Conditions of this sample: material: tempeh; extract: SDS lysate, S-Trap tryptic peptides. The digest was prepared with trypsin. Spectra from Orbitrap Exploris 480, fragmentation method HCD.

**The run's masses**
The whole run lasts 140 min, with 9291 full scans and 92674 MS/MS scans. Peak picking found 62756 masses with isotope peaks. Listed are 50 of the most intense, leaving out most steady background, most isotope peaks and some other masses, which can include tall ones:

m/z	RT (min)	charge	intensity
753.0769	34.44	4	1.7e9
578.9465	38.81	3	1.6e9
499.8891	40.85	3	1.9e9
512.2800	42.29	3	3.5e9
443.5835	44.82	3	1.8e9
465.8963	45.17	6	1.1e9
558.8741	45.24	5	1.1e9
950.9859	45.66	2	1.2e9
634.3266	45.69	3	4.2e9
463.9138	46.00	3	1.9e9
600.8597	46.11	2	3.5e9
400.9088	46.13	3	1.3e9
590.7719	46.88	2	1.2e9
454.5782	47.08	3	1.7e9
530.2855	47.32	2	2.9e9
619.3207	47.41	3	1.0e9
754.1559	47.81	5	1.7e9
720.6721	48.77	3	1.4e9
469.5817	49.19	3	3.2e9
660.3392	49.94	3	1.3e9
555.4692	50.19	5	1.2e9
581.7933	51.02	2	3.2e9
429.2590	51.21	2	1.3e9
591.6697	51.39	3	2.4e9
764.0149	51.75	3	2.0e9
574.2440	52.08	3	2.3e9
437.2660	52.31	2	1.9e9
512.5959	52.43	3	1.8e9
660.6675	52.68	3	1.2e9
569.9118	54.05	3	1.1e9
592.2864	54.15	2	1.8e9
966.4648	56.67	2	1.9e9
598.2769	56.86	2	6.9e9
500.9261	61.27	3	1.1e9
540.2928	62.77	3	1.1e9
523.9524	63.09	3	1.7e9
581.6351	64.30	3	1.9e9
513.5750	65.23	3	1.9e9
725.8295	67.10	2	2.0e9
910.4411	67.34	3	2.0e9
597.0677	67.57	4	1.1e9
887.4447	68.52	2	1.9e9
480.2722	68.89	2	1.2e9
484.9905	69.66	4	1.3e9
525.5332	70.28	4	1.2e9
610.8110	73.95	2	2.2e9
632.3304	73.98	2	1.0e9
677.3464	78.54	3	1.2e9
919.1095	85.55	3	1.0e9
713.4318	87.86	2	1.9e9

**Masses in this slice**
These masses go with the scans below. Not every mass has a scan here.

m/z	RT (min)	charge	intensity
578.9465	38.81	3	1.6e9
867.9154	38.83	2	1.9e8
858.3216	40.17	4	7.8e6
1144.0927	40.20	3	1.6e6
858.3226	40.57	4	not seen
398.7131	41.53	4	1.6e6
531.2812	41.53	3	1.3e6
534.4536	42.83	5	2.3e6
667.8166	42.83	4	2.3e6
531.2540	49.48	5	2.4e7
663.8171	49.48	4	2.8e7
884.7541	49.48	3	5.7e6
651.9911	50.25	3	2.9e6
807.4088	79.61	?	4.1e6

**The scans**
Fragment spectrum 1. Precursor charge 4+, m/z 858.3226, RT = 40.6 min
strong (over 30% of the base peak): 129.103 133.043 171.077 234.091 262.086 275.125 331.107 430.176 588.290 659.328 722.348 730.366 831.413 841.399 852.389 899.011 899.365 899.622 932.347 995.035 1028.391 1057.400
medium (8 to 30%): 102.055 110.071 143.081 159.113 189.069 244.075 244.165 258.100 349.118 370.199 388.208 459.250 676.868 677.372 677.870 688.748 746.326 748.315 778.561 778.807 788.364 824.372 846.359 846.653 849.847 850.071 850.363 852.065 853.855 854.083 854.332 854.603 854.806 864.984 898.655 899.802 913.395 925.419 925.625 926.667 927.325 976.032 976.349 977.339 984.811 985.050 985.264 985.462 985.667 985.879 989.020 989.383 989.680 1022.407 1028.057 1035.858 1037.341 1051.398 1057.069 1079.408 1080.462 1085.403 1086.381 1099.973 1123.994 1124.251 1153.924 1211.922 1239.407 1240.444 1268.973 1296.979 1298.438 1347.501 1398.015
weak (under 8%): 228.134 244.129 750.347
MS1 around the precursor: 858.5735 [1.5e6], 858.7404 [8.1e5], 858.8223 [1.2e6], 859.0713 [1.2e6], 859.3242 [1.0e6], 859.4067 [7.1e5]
Proposed sequence: C(cam)TSVGMTTGGGN(deam)HVTC(cam)SC(cam)GEHC(cam)GC(cam)NPC(cam)SC(cam)PK, 0.80; else C(cam)TSVGMTTGGGNHVTC(cam)SC(cam)GEHC(cam)GC(cam)NPC(cam)SC(cam)PK at M+1, 0.10
A deamidated peptide is hard to tell from a heavier isotope of the unmodified one.
Identified fragments (first sequence):
- imm E, 102.055
- imm H, 110.071
- y1-H2O, 129.103
- a1, 133.043
- a2, 234.091
- b2-H2O, 244.075
- SVG internal, 244.129
- y2, 244.165
- b2, 262.086
- b3-H2O, 331.107
- b3, 349.118
- b4-H2O, 430.176
- y11^2+, 688.748
- y6, 748.315
- y23^3+, 864.984
- y24^3+, 898.655
- b26^3+, 927.325
- y25^3+, 932.347
- y26^3+, 976.032
- y27^3+, 995.035
- y28^3+, 1028.057
- y28^3+ 13C, 1028.391
- y17^2+, 1035.858
- y29^3+, 1057.069
- y29^3+ 13C, 1057.400
- y9, 1079.408
- y18^2+, 1085.403
- y19^2+, 1153.924
- y23^2+, 1296.979
- y24^2+, 1347.501
- y25^2+, 1398.015

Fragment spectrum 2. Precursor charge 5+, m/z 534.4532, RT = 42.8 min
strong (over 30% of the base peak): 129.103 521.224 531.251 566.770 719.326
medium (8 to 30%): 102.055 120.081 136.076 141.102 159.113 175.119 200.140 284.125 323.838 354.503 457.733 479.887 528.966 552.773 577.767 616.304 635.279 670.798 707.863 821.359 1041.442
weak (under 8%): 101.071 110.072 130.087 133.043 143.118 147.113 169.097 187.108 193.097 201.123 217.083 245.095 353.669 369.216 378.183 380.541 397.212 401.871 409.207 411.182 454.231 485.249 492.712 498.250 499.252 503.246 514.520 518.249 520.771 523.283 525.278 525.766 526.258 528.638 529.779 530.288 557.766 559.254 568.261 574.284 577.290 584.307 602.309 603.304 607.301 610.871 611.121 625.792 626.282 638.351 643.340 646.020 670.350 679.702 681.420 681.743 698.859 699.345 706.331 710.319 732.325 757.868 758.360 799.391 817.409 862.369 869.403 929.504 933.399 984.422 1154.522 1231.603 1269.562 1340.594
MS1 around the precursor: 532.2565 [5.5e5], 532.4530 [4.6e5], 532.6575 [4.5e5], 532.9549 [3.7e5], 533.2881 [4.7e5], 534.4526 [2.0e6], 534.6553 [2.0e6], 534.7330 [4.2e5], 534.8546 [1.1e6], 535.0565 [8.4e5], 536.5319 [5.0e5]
Proposed sequence: AKTSDAKDPM(ox)AVPADLGYDENC(cam)KR, 0.99
Identified fragments:
- imm E, 102.055
- imm C(cam), 133.043
- imm Y, 136.076
- PA-CO internal, 141.102
- PA internal, 169.097
- y1, 175.119
- b2, 200.140
- PM(ox) internal, 245.095
- PAD internal, 284.125
- y5^2+, 353.669
- b10^3+, 354.503
- b11^3+, 378.183
- PADL internal, 397.212
- b8^2+, 409.207
- y6^2+, 411.182
- PADLG internal, 454.231
- b9^2+, 457.733
- y12^3+, 479.887
- y7^2+, 492.712
- b5, 503.246
- y8^2+, 521.224
- b10^2+, 531.251
- b11-H2O^2+, 557.766
- b11^2+, 566.770
- b6, 574.284
- y4, 577.290
- y9^2+, 577.767
- b12-H2O^2+, 607.301
- b12^2+, 616.304
- y10^2+, 635.279
- y11^2+, 670.798
- y5, 706.331
- y12-H2O^2+, 710.319
- y12^2+, 719.326
- b15^2+, 757.868
- b8-H2O, 799.391
- b8, 817.409
- y6, 821.359
- y7, 984.422
- y8, 1041.442
- y9, 1154.522
- b12, 1231.603
- y10, 1269.562
- y11, 1340.594

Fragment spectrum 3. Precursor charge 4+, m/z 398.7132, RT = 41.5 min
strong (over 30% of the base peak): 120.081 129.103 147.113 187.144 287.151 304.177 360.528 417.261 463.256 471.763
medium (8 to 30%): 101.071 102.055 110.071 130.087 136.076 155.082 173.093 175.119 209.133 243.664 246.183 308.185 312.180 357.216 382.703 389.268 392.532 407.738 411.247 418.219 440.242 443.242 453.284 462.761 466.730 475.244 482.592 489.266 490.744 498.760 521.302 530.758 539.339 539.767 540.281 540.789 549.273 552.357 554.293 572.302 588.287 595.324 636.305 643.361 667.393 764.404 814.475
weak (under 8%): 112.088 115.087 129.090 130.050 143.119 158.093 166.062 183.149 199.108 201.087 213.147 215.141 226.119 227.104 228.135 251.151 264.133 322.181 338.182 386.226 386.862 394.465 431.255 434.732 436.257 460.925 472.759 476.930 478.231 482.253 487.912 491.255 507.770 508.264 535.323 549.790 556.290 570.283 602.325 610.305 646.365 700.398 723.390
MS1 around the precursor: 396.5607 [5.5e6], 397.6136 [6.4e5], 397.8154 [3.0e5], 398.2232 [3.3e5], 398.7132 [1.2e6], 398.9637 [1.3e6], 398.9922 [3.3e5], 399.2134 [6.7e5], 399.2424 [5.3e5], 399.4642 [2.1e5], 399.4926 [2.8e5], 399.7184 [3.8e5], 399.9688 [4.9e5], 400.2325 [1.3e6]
Proposed sequence: FRLPENAKM(ox)DQVK, 0.99
Identified fragments:
- imm Q, 101.071
- imm E, 102.055
- imm R-NH3, 112.088
- imm F, 120.081
- y1-H2O, 129.103
- y1-NH3, 130.087
- y1, 147.113
- b3^2+, 209.133
- y2, 246.183
- b2-NH3, 287.151
- b2, 304.177
- b5^2+, 322.181
- y3-NH3, 357.216
- y6^2+, 382.703
- a3, 389.268
- y10^3+, 392.532
- b3, 417.261
- y7^2+, 418.219
- y8-CH4SO^2+, 443.242
- y8-NH3^2+, 466.730
- y8^2+, 475.244
- y12^3+, 482.253
- y4, 489.266
- y9-H2O^2+, 530.758
- y9^2+, 539.767
- PENAK internal, 540.281
- y10-CH4SO^2+, 556.290
- y5-CH4SO, 572.302
- y10^2+, 588.287
- y5, 636.305
- b5, 643.361
- y6-CH4SO, 700.398
- y6, 764.404

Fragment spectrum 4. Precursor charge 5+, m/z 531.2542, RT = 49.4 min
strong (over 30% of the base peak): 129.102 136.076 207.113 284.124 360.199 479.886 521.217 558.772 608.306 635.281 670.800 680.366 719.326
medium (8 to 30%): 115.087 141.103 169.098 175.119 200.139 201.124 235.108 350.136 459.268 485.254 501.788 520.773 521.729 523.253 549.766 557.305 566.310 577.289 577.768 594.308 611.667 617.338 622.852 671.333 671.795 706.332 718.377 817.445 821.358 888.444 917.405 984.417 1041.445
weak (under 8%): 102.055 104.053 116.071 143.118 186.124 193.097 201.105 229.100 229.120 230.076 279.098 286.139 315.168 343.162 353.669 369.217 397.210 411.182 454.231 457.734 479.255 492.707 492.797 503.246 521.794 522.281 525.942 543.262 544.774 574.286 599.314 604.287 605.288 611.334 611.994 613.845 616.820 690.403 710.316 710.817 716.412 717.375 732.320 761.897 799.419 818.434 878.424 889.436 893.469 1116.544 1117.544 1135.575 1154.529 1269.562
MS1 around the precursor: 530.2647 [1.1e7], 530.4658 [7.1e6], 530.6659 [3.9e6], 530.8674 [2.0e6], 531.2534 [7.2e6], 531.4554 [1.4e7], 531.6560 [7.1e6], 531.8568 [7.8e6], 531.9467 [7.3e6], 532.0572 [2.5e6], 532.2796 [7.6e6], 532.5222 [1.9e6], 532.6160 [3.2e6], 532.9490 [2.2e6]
Relative to scan 2, this peptide measures about 16.00 Da lighter. The peaks in common include scan 2's y8, y9, y9^2+, y10, y10^2+, y11^2+, y12^2+ and y12^3+. Shifted by that mass, divided by the ion's charge: scan 2's b10^2+ to 523.253, b11^2+ to 558.772, b12^2+ to 608.306.
Proposed sequence: AKTSDAKDPMAVPADLGYDENC(cam)KR, 0.99
Identified fragments:
- imm E, 102.055
- imm M, 104.053
- imm Y, 136.076
- PA-CO internal, 141.103
- PA internal, 169.098
- y1, 175.119
- b2, 200.139
- PM-CO internal, 201.105
- DL-CO internal, 201.124
- PM internal, 229.100
- DL internal, 229.120
- YD internal, 279.098
- PAD internal, 284.124
- DLG internal, 286.139
- DAK internal, 315.168
- y5^2+, 353.669
- PADL internal, 397.210
- y6^2+, 411.182
- PADLG internal, 454.231
- b9^2+, 457.734
- y12^3+, 479.886
- b5, 503.246
- b10^2+, 523.253
- b11-H2O^2+, 549.766
- b11^2+, 558.772
- b6, 574.286
- y4, 577.289
- y9^2+, 577.768
- b12^2+, 608.306
- y10^2+, 635.281
- y11^2+, 670.800
- y5, 706.332
- y12-H2O^2+, 710.316
- y12-NH3^2+, 710.817
- y12^2+, 719.326
- y6, 821.358
- y7, 984.417
- y8, 1041.445
- b11, 1116.544
- y9, 1154.529
- y10, 1269.562
Looks chimeric with: AYDLEGKTVGTVGAGR/3 at m/z 531.95, with b2 235.108, b3 350.136, y4 360.199, y5 459.268, y7 617.338, b8 878.424

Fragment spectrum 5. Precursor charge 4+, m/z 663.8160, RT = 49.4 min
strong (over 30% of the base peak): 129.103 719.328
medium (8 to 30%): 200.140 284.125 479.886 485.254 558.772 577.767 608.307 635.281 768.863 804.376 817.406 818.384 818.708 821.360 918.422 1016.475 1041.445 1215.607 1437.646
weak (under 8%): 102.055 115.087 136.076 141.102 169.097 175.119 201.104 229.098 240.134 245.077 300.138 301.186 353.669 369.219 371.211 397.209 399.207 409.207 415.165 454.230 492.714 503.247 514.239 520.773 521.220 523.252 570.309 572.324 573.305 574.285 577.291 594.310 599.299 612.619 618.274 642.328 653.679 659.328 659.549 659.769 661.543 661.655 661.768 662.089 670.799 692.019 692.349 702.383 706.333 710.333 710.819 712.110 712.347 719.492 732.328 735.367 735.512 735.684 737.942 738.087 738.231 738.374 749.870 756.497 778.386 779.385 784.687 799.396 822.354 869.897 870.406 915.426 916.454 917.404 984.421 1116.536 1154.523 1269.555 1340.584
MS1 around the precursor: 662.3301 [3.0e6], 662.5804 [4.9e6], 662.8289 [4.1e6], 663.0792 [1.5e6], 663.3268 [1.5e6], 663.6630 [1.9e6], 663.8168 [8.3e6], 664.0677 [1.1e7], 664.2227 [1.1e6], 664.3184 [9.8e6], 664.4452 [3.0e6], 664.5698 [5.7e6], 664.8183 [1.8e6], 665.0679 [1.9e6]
Same neutral mass as scan 4, at another charge and at about the same time. The peaks in common include that scan's y8, y9, y9^2+, y10, y10^2+, y11^2+, y12^2+ and y12^3+.
Proposed sequence: AKTSDAKDPMAVPADLGYDENC(cam)KR, 0.99
Identified fragments:
- imm E, 102.055
- imm Y, 136.076
- PA-CO internal, 141.102
- PA internal, 169.097
- y1, 175.119
- b2, 200.140
- DE internal, 245.077
- PAD internal, 284.125
- PMA internal, 300.138
- b3, 301.186
- y5^2+, 353.669
- PADL internal, 397.209
- PMAV internal, 399.207
- b8^2+, 409.207
- DPMA internal, 415.165
- PADLG internal, 454.230
- y12^3+, 479.886
- y7^2+, 492.714
- b5, 503.247
- y8^2+, 521.220
- b10^2+, 523.252
- b11^2+, 558.772
- b6, 574.285
- y4, 577.291
- y9^2+, 577.767
- b12-H2O^2+, 599.299
- b12^2+, 608.307
- y16^3+, 612.619
- y10^2+, 635.281
- y11^2+, 670.799
- b14^2+, 692.349
- b7, 702.383
- y5, 706.333
- y12-NH3^2+, 710.819
- y12^2+, 719.328
- b15^2+, 749.870
- y13^2+, 768.863
- y21^3+, 784.687
- b8-H2O, 799.396
- y14^2+, 804.376
- b8, 817.406
- y22^3+, 818.384
- y6, 821.360
- y15^2+, 869.897
- y15^2+ 13C, 870.406
- b18^2+, 916.454
- y16^2+, 918.422
- y7, 984.421
- y8, 1041.445
- b11, 1116.536
- y9, 1154.523
- b12, 1215.607
- y10, 1269.555
- y11, 1340.584
- y12, 1437.646

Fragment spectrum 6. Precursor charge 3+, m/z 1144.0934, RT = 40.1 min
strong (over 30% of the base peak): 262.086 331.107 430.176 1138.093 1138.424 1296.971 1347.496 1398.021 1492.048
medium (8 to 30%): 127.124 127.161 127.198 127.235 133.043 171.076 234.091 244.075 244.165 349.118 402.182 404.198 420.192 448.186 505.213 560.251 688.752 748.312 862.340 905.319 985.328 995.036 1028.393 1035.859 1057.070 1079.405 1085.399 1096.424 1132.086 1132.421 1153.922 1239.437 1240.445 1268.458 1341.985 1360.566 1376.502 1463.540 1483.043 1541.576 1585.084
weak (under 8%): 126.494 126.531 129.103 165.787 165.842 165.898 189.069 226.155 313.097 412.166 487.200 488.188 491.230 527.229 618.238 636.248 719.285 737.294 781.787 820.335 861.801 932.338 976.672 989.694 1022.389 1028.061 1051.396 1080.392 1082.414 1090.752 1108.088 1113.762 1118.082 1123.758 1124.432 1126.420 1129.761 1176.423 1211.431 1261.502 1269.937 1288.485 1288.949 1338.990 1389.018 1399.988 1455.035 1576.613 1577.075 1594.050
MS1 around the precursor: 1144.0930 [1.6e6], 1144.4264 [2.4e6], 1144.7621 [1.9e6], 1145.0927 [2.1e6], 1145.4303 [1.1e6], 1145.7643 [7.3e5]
Proposed sequence: C(cam)TSVGMTTGGGN(deam)HVTC(cam)SC(cam)GEHC(cam)GC(cam)NPC(cam)SC(cam)PK, 0.98
Identified fragments:
- y1-H2O, 129.103
- a1, 133.043
- GM internal, 189.069
- y2-H2O, 226.155
- a2, 234.091
- b2-H2O, 244.075
- y2, 244.165
- b2, 262.086
- b3-H2O, 331.107
- b3, 349.118
- y3, 404.198
- a4, 420.192
- b4-H2O, 430.176
- b4, 448.186
- b5-H2O, 487.200
- y4, 491.230
- b5, 505.213
- b6-H2O, 618.238
- b6, 636.248
- y11^2+, 688.752
- b7-H2O, 719.285
- b7, 737.294
- y6, 748.312
- y13^2+, 781.787
- b8-H2O, 820.335
- y14^2+, 861.801
- y15^2+, 905.319
- y16^2+, 985.328
- y8, 1022.389
- y28^3+, 1028.061
- y28^3+ 13C, 1028.393
- y17^2+, 1035.859
- y29^3+, 1057.070
- y9, 1079.405
- y18^2+, 1085.399
- y30^3+, 1090.752
- b21^2+, 1096.424
- b12, 1124.432
- p-H2O^3+, 1138.093
- p-NH3^3+, 1138.424
- y19^2+, 1153.922
- b22^2+, 1176.423
- y20^2+, 1211.431
- y10, 1239.437
- y10 13C, 1240.445
- b13, 1261.502
- y22^2+, 1268.458
- y23^2+, 1296.971
- y24-NH3^2+, 1338.990
- b25^2+, 1341.985
- y24^2+, 1347.496
- b14, 1360.566
- y11, 1376.502
- y25-H2O^2+, 1389.018
- y25^2+, 1398.021
- y26-NH3^2+, 1455.035
- y26^2+, 1463.540
- y27-H2O^2+, 1483.043
- y27^2+, 1492.048
- y28^2+, 1541.576
- y29^2+, 1585.084
- b29^2+, 1594.050

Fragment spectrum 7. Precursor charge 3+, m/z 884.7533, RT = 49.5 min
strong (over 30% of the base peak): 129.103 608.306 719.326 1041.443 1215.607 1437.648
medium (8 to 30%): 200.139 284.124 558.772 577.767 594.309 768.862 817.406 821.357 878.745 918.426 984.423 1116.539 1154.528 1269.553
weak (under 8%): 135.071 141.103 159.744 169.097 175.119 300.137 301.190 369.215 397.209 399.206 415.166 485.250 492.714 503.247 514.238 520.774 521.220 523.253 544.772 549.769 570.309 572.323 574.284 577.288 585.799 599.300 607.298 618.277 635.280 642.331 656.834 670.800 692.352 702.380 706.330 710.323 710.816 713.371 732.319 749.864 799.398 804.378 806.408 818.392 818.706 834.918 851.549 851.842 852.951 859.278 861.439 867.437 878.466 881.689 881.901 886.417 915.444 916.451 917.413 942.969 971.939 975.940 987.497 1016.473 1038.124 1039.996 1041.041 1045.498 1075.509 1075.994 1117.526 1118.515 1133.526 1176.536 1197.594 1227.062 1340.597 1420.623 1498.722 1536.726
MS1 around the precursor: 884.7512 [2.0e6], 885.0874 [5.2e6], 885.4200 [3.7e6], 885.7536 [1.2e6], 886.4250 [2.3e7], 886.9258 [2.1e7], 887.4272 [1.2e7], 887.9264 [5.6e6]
Same neutral mass as scan 5, in a different charge state and at about the same time. Shared peaks include scan 5's y10^2+, y11, y11^2+, y12, y12^2+, y13^2+, y14^2+ and y16^2+.
Proposed sequence: AKTSDAKDPMAVPADLGYDENC(cam)KR, 0.99
Identified fragments:
- PA-CO internal, 141.103
- PA internal, 169.097
- y1, 175.119
- b2, 200.139
- PAD internal, 284.124
- PMA internal, 300.137
- b3, 301.190
- PADL internal, 397.209
- PMAV internal, 399.206
- DPMA internal, 415.166
- y7^2+, 492.714
- b5, 503.247
- y8^2+, 521.220
- b10^2+, 523.253
- b11-H2O^2+, 549.769
- b11^2+, 558.772
- b6, 574.284
- y4, 577.288
- y9^2+, 577.767
- b12-H2O^2+, 599.300
- b12^2+, 608.306
- y10^2+, 635.280
- b13^2+, 656.834
- y11^2+, 670.800
- b14^2+, 692.352
- b7, 702.380
- y5, 706.330
- y12-H2O^2+, 710.323
- y12-NH3^2+, 710.816
- y12^2+, 719.326
- b15^2+, 749.864
- y13^2+, 768.862
- b8-H2O, 799.398
- y14^2+, 804.378
- b16^2+, 806.408
- b8, 817.406
- y6, 821.357
- b17^2+, 834.918
- p-H2O^3+, 878.745
- b18^2+, 916.451
- y16^2+, 918.426
- y17^2+, 975.940
- y7, 984.423
- y18^2+, 1039.996
- y8, 1041.443
- b10, 1045.498
- y19^2+, 1075.509
- b11, 1116.539
- y9, 1154.528
- y21^2+, 1176.536
- b12-H2O, 1197.594
- b12, 1215.607
- y22^2+, 1227.062
- y10, 1269.553
- y11, 1340.597
- y12-NH3, 1420.623
- y12, 1437.648
- b15, 1498.722
- y13, 1536.726

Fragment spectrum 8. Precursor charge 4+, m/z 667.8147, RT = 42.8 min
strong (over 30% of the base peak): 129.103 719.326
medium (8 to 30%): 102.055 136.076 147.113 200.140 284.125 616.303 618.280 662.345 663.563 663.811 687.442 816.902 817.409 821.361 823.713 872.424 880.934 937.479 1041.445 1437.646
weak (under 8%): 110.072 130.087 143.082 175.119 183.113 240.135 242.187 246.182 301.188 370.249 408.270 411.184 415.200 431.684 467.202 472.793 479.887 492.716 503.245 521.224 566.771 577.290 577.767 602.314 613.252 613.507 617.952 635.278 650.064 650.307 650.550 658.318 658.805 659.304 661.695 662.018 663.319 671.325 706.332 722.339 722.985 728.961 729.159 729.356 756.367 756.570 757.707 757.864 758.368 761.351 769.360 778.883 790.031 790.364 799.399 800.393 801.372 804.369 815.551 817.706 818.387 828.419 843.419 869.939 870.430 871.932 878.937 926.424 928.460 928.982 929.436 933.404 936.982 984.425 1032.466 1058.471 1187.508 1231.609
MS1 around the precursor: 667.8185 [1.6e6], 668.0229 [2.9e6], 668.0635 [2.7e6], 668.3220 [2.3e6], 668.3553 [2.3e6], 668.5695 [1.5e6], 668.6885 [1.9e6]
The same neutral mass as scan 2, in a different charge state and at about the same time. Recurring here: scan 2's y7, y7^2+, y8, y8^2+, y9^2+, y10^2+, y12^2+ and y12^3+.
Proposed sequence: AKTSDAKDPM(ox)AVPADLGYDENC(cam)KR, 0.99
Identified fragments:
- imm E, 102.055
- imm Y, 136.076
- y1, 175.119
- b2-NH3, 183.113
- b2, 200.140
- PAD internal, 284.125
- b3, 301.188
- y6^2+, 411.184
- PM(ox)AV internal, 415.200
- y12^3+, 479.887
- y7^2+, 492.716
- b5, 503.245
- y8^2+, 521.224
- b11^2+, 566.771
- y4, 577.290
- y9^2+, 577.767
- b12^2+, 616.303
- y16^3+, 617.952
- y10^2+, 635.278
- p-H2O^4+, 663.319
- p-NH3^4+, 663.563
- p-NH3^4+ 13C, 663.811
- y5, 706.332
- y12^2+, 719.326
- b15^2+, 757.864
- b15^2+ 13C, 758.368
- y21^3+, 790.031
- y21^3+ 13C, 790.364
- b8-H2O, 799.399
- b8, 817.409
- y6, 821.361
- y22^3+, 823.713
- y16^2+, 926.424
- y7, 984.425
- y8, 1041.445
- b12, 1231.609
- y12, 1437.646

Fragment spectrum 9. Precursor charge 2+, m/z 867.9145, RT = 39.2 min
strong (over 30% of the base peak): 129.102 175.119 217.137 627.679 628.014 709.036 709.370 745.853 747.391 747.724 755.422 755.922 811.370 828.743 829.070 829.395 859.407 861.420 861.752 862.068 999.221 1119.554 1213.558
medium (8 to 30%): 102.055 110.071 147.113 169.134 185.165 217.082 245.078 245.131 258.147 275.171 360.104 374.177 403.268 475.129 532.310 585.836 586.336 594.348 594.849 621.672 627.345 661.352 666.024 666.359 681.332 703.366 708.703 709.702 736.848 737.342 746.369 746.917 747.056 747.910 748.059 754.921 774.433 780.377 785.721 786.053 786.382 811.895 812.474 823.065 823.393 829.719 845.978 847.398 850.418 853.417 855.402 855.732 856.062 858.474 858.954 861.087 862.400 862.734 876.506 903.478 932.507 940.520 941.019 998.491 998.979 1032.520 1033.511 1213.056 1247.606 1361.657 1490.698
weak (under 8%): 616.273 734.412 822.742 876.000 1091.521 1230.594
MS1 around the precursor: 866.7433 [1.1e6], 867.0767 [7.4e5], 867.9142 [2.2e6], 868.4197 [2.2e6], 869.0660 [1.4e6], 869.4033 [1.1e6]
Proposed sequence: IMENQSEELEEKQK, 0.99
Identified fragments:
- imm E, 102.055
- y1-H2O, 129.102
- y1, 147.113
- a2, 217.137
- b2, 245.131
- y2-NH3, 258.147
- y2, 275.171
- b3, 374.177
- y3, 403.268
- y4, 532.310
- b5, 616.273
- y5, 661.352
- y11^2+, 681.332
- y12-H2O^2+, 736.848
- y12-NH3^2+, 737.342
- y12^2+, 745.853
- y6, 774.433
- y13^2+, 811.370
- p-NH3^2+, 859.407
- y7, 903.478
- y8, 1032.520
- y9, 1119.554
- y10-NH3, 1230.594
- y10, 1247.606
- y11, 1361.657
- y12, 1490.698

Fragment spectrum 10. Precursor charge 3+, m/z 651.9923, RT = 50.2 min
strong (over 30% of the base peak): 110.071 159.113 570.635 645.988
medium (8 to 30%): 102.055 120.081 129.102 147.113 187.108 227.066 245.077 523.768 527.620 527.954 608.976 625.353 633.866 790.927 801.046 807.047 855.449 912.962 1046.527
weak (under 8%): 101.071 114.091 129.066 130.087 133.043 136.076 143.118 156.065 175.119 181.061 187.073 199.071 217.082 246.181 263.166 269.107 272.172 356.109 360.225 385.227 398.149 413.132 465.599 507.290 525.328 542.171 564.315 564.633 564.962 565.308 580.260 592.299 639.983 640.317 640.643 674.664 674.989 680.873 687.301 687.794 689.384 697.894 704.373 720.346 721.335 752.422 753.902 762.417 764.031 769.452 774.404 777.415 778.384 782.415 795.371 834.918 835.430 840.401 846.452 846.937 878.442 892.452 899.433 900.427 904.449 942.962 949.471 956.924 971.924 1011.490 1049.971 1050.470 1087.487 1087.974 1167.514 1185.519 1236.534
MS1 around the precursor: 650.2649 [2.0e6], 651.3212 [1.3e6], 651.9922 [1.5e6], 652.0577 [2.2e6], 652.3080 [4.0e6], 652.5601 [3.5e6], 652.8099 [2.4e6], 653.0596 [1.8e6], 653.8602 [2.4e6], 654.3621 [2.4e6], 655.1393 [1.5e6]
Proposed sequence: EDEGEQPRPFPFPRPR, 0.99
Identified fragments:
- imm Q, 101.071
- a1, 102.055
- imm F, 120.081
- y1, 175.119
- a2, 217.082
- b2-H2O, 227.066
- b2, 245.077
- y4^2+, 263.166
- y2, 272.172
- b3-H2O, 356.109
- y6^2+, 385.227
- b4-H2O, 413.132
- y8^2+, 507.290
- y4, 525.328
- y13^3+, 527.620
- y13^3+ 13C, 527.954
- b5-H2O, 542.171
- y14^3+, 570.635
- y15^3+, 608.976
- y10-NH3^2+, 625.353
- y10^2+, 633.866
- p-H2O^3+, 645.988
- y11-NH3^2+, 689.384
- y11^2+, 697.894
- y6-NH3, 752.422
- y12-NH3^2+, 753.902
- y12^2+, 762.417
- y6, 769.452
- y13-NH3^2+, 782.415
- y13^2+, 790.927
- y14-NH3^2+, 846.937
- y14^2+, 855.449
- y15-NH3^2+, 904.449
- y15^2+, 912.962
- b10-H2O, 1167.514
- b10, 1185.519

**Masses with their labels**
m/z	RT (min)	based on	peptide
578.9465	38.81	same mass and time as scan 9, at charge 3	IMENQSEELEEKQK
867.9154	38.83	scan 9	IMENQSEELEEKQK
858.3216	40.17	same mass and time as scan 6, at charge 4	C(cam)TSVGMTTGGGN(deam)HVTC(cam)SC(cam)GEHC(cam)GC(cam)NPC(cam)SC(cam)PK
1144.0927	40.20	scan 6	C(cam)TSVGMTTGGGN(deam)HVTC(cam)SC(cam)GEHC(cam)GC(cam)NPC(cam)SC(cam)PK
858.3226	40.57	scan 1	C(cam)TSVGMTTGGGN(deam)HVTC(cam)SC(cam)GEHC(cam)GC(cam)NPC(cam)SC(cam)PK (uncertain)
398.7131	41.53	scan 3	FRLPENAKM(ox)DQVK
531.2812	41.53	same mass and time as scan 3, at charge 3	FRLPENAKM(ox)DQVK
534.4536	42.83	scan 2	AKTSDAKDPM(ox)AVPADLGYDENC(cam)KR
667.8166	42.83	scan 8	AKTSDAKDPM(ox)AVPADLGYDENC(cam)KR
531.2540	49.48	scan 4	AKTSDAKDPMAVPADLGYDENC(cam)KR
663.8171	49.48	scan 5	AKTSDAKDPMAVPADLGYDENC(cam)KR
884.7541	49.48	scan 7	AKTSDAKDPMAVPADLGYDENC(cam)KR
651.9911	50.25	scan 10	EDEGEQPRPFPFPRPR
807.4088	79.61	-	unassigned